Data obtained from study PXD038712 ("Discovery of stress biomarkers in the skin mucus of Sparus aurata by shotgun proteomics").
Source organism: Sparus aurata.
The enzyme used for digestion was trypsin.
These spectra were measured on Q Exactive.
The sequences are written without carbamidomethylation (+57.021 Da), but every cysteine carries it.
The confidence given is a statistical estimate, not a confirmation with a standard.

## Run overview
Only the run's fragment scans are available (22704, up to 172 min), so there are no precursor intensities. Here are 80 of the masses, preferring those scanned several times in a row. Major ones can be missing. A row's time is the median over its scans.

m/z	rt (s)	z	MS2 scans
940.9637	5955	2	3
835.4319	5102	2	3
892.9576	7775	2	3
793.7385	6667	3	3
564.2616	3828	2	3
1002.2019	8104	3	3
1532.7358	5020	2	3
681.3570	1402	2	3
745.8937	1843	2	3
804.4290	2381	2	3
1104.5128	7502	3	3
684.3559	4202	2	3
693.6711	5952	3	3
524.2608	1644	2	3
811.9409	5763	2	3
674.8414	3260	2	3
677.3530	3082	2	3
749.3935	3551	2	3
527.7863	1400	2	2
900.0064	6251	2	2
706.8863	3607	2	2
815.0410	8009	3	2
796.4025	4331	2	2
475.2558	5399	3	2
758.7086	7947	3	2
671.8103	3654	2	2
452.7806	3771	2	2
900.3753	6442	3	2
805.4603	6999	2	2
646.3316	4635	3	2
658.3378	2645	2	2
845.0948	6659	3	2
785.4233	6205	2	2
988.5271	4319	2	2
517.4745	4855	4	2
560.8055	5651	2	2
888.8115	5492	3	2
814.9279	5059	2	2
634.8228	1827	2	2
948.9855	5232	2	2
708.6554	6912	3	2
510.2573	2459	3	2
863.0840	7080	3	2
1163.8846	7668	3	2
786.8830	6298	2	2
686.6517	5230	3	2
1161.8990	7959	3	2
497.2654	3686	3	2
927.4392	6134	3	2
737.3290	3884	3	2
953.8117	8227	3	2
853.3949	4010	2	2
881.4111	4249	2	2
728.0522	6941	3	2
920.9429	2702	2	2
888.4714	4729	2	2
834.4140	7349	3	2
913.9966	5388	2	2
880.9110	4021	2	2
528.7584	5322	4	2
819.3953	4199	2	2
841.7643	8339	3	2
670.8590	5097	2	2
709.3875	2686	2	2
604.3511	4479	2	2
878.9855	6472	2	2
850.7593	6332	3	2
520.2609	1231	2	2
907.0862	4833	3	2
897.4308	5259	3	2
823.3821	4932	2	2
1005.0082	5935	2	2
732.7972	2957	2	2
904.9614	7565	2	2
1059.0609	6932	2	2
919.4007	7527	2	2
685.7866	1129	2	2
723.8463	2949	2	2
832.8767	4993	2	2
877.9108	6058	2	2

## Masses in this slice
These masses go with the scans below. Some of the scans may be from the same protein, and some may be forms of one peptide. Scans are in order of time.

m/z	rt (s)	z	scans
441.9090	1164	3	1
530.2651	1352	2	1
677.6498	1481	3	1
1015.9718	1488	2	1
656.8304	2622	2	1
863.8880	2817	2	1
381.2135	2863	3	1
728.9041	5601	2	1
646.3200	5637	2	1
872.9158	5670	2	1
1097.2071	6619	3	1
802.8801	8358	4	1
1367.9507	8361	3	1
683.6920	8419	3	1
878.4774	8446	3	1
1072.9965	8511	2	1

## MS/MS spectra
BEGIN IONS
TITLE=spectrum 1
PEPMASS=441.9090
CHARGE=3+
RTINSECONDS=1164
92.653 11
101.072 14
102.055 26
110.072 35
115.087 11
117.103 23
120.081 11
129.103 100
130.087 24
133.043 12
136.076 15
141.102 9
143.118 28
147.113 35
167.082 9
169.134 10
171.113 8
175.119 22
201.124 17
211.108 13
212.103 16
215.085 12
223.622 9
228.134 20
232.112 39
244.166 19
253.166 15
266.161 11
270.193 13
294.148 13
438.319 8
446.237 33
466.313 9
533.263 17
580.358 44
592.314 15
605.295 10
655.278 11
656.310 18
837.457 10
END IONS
Peptide: IRPVNPNSPSSR
Probability correct: 99%
Peaks accounted for: 175.119 y1 | 446.237 y4 | 223.622 y4++ | 533.263 y5 | 270.193 b2 | 466.313 b4 | 580.358 b5 | 253.166 b2-NH3 | 438.319 a4

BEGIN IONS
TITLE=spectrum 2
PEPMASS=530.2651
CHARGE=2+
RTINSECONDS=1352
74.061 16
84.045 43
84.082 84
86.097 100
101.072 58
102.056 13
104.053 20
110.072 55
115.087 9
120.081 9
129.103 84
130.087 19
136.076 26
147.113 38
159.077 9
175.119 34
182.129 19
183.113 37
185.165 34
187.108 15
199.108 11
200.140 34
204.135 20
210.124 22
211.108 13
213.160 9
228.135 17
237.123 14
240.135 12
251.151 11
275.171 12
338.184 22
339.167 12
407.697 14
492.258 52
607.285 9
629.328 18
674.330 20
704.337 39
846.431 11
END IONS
Peptide: QVQPDGPYR
Probability correct: 99%
Peaks accounted for: 175.119 y1 | 338.184 y2 | 492.258 y4 | 607.285 y5 | 704.337 y6 | 228.135 b2 | 407.697 y7-H2O++ | 210.124 b2-H2O | 211.108 b2-NH3 | 339.167 b3-NH3 | 101.072 a1 | 200.140 a2 | 84.045 imm Q-NH3 | 136.076 imm Y

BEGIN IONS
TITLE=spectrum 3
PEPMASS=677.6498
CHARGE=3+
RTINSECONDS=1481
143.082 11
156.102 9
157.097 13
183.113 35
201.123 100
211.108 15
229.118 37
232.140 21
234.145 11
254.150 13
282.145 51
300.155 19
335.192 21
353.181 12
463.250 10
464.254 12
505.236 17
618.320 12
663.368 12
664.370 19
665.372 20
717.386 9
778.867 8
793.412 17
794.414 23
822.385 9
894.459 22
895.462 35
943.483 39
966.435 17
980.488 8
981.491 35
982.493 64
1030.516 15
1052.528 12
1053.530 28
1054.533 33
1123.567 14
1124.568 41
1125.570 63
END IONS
Peptide: VGGSSSSSGASHSPEVLGTDGR
Probability correct: 90%
Peaks accounted for: 232.140 y2 | 505.236 y5 | 618.320 y6 | 717.386 y7 | 943.483 y9 | 1030.516 y10 | 778.867 y16++ | 822.385 y17++ | 966.435 y21++ | 157.097 b2

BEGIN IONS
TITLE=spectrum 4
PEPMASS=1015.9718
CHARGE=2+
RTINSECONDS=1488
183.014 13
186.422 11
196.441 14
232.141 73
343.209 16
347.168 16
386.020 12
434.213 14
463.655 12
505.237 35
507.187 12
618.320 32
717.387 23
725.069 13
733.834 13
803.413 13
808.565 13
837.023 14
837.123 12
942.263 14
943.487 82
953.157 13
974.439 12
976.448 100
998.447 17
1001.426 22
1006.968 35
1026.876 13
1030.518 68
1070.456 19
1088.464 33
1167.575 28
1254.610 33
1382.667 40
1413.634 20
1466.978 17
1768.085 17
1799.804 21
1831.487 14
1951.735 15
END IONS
Same neutral mass as scan 3, in a different charge state and at about the same time. Shared peaks include that scan's y2, y5, y6, y7, y9 and y10.
Peptide: VGGSSSSSGASHSPEVLGTDGR
Probability correct: 90%
Peaks accounted for: 232.141 y2 | 347.168 y3 | 505.237 y5 | 618.320 y6 | 717.387 y7 | 943.487 y9 | 1030.518 y10 | 1167.575 y11 | 1254.610 y12 | 1382.667 y14 | 1001.426 b12 | 1088.464 b13 | 1413.634 b16 | 1799.804 b20 | 1070.456 b13-H2O | 1006.968 prec-H2O++

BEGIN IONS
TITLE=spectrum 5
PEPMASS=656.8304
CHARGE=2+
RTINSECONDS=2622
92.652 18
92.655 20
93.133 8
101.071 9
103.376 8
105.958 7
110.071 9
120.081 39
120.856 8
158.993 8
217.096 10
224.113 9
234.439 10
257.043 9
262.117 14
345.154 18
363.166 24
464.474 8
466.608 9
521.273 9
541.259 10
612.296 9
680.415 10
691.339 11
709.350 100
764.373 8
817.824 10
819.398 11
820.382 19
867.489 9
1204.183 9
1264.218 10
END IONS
Peptide: FNTLQPAGYSSK
Probability correct: 90%
Peaks accounted for: 541.259 y5 | 612.296 y6 | 709.350 y7 | 262.117 b2 | 363.166 b3 | 691.339 y7-H2O | 819.398 y8-H2O | 820.382 y8-NH3 | 345.154 b3-H2O | 101.071 imm Q | 120.081 imm F

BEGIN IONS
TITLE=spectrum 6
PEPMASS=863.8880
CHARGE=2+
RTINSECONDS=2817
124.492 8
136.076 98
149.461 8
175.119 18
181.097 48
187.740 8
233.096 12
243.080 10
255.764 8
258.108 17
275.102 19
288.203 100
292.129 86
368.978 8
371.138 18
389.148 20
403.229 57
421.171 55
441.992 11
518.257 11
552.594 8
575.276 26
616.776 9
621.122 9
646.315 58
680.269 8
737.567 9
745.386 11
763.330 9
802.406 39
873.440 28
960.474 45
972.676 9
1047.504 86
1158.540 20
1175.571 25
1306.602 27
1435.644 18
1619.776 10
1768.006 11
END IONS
Peptide: YQEMQSSAGVAGDDLR
Probability correct: 99%
Peaks accounted for: 175.119 y1 | 288.203 y2 | 403.229 y3 | 518.257 y4 | 575.276 y5 | 646.315 y6 | 745.386 y7 | 802.406 y8 | 873.440 y9 | 960.474 y10 | 1047.504 y11 | 1175.571 y12 | 1306.602 y13 | 1435.644 y14 | 292.129 b2 | 421.171 b3 | 680.269 b5 | 1158.540 y12-NH3 | 275.102 b2-NH3 | 258.108 int(QE) | 371.138 int(QEM-H2O) | 389.148 int(QEM) | 136.076 imm Y

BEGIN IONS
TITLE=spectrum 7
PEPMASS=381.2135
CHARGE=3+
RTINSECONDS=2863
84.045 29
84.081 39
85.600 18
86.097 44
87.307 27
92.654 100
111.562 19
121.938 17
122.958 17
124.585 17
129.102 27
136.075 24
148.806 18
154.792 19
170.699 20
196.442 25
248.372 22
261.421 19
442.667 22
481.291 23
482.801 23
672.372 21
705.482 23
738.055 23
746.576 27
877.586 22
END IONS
Peptide: KDFVQYITK
Probability correct: 60%
Peaks accounted for: 124.585 y2++ | 129.102 y1-H2O | 84.045 imm Q-NH3 | 84.081 imm K-NH3 | 86.097 imm L/I | 136.075 imm Y

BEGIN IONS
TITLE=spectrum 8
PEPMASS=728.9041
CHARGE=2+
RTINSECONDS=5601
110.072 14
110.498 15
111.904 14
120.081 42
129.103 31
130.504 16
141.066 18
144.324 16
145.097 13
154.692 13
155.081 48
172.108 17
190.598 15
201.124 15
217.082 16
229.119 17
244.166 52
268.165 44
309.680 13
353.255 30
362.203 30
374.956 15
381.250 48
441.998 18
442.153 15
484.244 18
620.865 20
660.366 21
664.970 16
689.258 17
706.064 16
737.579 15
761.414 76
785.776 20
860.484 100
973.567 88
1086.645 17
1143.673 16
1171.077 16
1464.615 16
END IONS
Peptide: TDPGLLVTNLASGAK
Probability correct: 99%
Peaks accounted for: 362.203 y4 | 660.366 y7 | 761.414 y8 | 860.484 y9 | 973.567 y10 | 1086.645 y11 | 1143.673 y12 | 620.865 y13++ | 217.082 b2 | 484.244 b5 | 129.103 y1-H2O | 201.124 y2-NH3 | 268.165 int(PGL) | 381.250 int(PGLL)

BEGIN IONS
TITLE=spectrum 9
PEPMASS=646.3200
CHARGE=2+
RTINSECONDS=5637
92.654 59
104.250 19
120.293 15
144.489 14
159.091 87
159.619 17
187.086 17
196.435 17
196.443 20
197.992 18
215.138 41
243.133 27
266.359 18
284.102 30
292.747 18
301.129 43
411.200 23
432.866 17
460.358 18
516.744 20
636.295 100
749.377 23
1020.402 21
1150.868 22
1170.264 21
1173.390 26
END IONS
Peptide: ELWNIPDNYK
Probability correct: 90%
Peaks accounted for: 636.295 y5 | 749.377 y6 | 243.133 b2 | 516.744 y8-NH3++ | 411.200 b3-H2O | 215.138 a2 | 301.129 int(WN) | 159.091 imm W

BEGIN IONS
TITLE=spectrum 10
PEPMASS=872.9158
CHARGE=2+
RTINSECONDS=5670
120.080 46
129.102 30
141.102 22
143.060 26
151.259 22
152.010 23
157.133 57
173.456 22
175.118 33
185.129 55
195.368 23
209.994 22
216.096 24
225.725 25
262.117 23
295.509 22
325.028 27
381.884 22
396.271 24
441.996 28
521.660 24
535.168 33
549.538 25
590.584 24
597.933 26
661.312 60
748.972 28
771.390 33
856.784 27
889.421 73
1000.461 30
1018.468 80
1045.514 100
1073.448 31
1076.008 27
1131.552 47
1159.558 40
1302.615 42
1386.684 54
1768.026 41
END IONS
Peptide: AIEEGNLEDIEEEVR
Probability correct: 99%
Peaks accounted for: 175.118 y1 | 661.312 y5 | 889.421 y7 | 1018.468 y8 | 1131.552 y9 | 1302.615 y11 | 185.129 b2 | 1000.461 y8-H2O | 157.133 a2

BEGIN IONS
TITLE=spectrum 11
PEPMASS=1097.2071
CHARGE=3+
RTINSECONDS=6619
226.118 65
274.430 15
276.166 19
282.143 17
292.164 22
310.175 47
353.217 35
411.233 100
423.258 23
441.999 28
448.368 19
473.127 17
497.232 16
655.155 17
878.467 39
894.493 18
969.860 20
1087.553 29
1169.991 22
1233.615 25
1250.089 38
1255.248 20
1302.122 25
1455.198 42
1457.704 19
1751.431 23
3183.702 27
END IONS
Peptide: [Gln->pyro-Glu]-QVAVPQGKPIEQPQFSDSHFGNSEYLIYK
Probability correct: 90%
Peaks accounted for: 310.175 y2 | 423.258 y3 | 1233.615 y10 | 1457.704 y12 | 1250.089 y21++ | 1455.198 y25++ | 282.143 b3 | 292.164 y2-H2O | 411.233 int(PQGK)

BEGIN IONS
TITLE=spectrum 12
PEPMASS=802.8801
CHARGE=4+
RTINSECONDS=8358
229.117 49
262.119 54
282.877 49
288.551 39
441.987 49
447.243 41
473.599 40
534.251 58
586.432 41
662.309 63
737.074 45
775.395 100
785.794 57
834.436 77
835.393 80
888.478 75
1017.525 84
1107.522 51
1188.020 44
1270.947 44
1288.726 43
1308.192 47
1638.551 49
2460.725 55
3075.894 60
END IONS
Peptide: no confident match
Seems to contain ions of: DLSATESQLQDAQELLQEETR [z=3] - 229.117 b2 | 534.251 y4 | 662.309 y5 | 775.395 y6 | 888.478 y7 | 1017.525 y8

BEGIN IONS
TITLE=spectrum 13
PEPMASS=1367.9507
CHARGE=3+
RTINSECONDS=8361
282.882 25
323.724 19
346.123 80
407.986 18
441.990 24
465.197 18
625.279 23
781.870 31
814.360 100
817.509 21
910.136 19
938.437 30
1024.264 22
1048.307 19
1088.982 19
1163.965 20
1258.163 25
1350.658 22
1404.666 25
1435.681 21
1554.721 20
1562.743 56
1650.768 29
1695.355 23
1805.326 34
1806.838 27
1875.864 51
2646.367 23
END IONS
Peptide: TEDFPSGSGGSNSATVYNIDINPESPDFYLIGHCIDGR
Probability correct: 60%
Peaks accounted for: 814.360 y7 | 1350.658 y11 | 1562.743 y13 | 781.870 y13++ | 1875.864 y16 | 938.437 y16++ | 1404.666 y24++ | 1805.326 y34++ | 346.123 b3

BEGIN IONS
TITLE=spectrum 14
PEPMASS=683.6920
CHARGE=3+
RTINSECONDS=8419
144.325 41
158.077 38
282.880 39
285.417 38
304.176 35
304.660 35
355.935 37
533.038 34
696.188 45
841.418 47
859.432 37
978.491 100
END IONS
Peptide: RFPELESLVPDSLDYIR
Probability correct: 60%
Peaks accounted for: 978.491 y8 | 304.176 b2 | 859.432 b7 | 841.418 b7-H2O

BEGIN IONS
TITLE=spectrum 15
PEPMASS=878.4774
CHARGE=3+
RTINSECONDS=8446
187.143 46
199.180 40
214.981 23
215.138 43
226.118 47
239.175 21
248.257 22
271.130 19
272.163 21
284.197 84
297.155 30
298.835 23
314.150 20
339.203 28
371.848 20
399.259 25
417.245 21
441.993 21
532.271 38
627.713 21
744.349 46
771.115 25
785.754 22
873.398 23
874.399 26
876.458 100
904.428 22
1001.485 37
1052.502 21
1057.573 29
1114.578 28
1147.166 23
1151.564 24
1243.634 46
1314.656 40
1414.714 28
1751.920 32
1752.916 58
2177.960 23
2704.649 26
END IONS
Peptide: VALIEEGGIPQLVEALKEPDDELR
Probability correct: 90%
Peaks accounted for: 417.245 y3 | 532.271 y4 | 744.349 y6 | 873.398 y7 | 1001.485 y8 | 1114.578 y9 | 1314.656 y11 | 1751.920 y15 | 876.458 y15++ | 284.197 b3 | 339.203 int(IPQ) | 874.399 y7 M+1 | 1752.916 y15 M+1

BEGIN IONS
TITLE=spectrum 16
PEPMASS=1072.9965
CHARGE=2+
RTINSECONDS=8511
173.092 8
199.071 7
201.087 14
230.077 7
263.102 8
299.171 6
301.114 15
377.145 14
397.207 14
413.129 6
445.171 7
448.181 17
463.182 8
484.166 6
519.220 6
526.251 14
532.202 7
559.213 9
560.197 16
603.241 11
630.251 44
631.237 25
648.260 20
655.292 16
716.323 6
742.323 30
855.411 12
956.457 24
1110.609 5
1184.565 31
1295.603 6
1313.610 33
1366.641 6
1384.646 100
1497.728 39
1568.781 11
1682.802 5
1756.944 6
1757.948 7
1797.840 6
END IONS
Peptide: EAFDNAIAELDTLSEESYK
Probability correct: 99%
Peaks accounted for: 397.207 y3 | 526.251 y4 | 655.292 y5 | 742.323 y6 | 855.411 y7 | 956.457 y8 | 1184.565 y10 | 1313.610 y11 | 1384.646 y12 | 1497.728 y13 | 1682.802 y15 | 1797.840 y16 | 201.087 b2 | 463.182 b4 | 648.260 b6 | 1295.603 y11-H2O | 1366.641 y12-H2O | 445.171 b4-H2O | 559.213 b5-H2O | 560.197 b5-NH3 | 630.251 b6-H2O | 631.237 b6-NH3 | 173.092 a2 | 230.077 int(DN) | 263.102 int(FD) | 299.171 int(NAI) | 301.114 int(DNA) | 377.145 int(FDN) | 448.181 int(AFDN)

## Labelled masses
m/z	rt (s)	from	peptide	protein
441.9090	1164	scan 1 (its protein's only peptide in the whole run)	IRPVNPNSPSSR	FXR2 (rests on one peptide)
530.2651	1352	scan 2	QVQPDGPYR	FASN
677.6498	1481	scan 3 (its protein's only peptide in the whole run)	VGGSSSSSGASHSPEVLGTDGR	Ig-like domain-containing protein (A0A671VD15) (rests on one peptide)
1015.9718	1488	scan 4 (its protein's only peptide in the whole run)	VGGSSSSSGASHSPEVLGTDGR	Ig-like domain-containing protein (A0A671VD15) (rests on one peptide)
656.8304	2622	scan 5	FNTLQPAGYSSK	PKP3
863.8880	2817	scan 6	YQEMQSSAGVAGDDLR	Keratin 5 (A0A671UA90) (or a close relative)
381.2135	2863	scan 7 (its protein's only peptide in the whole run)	KDFVQYITK (uncertain)	TSC2, if the peptide is right (rests on one peptide)
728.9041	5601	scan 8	TDPGLLVTNLASGAK	FASN
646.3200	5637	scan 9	ELWNIPDNYK	PSAT1
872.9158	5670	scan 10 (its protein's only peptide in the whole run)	AIEEGNLEDIEEEVR	SMARCA4 (rests on one peptide)
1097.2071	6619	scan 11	[Gln->pyro-Glu]-QVAVPQGKPIEQPQFSDSHFGNSEYLIYK	PARP3
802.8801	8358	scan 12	not assigned	-
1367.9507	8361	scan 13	TEDFPSGSGGSNSATVYNIDINPESPDFYLIGHCIDGR (uncertain)	FASN, if the peptide is right
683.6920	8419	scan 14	RFPELESLVPDSLDYIR (uncertain)	PRPF31, if the peptide is right
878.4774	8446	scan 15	VALIEEGGIPQLVEALKEPDDELR	PKP3
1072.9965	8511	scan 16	EAFDNAIAELDTLSEESYK	14-3-3 protein epsilon (A0A671W001)

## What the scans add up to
- Scans 2 and 8: 2 peptides of Fatty acid synthase (FASN, A0A671VHI6). These scans cover residues 1312-1326 and 2280-2288 of its 2493 residues. Scan 13 may belong here too.
- Scans 5 and 15: 2 peptides of Plakophilin 3a (PKP3, A0A671U3G5). These scans cover residues 84-95 and 448-471 of its 849 residues.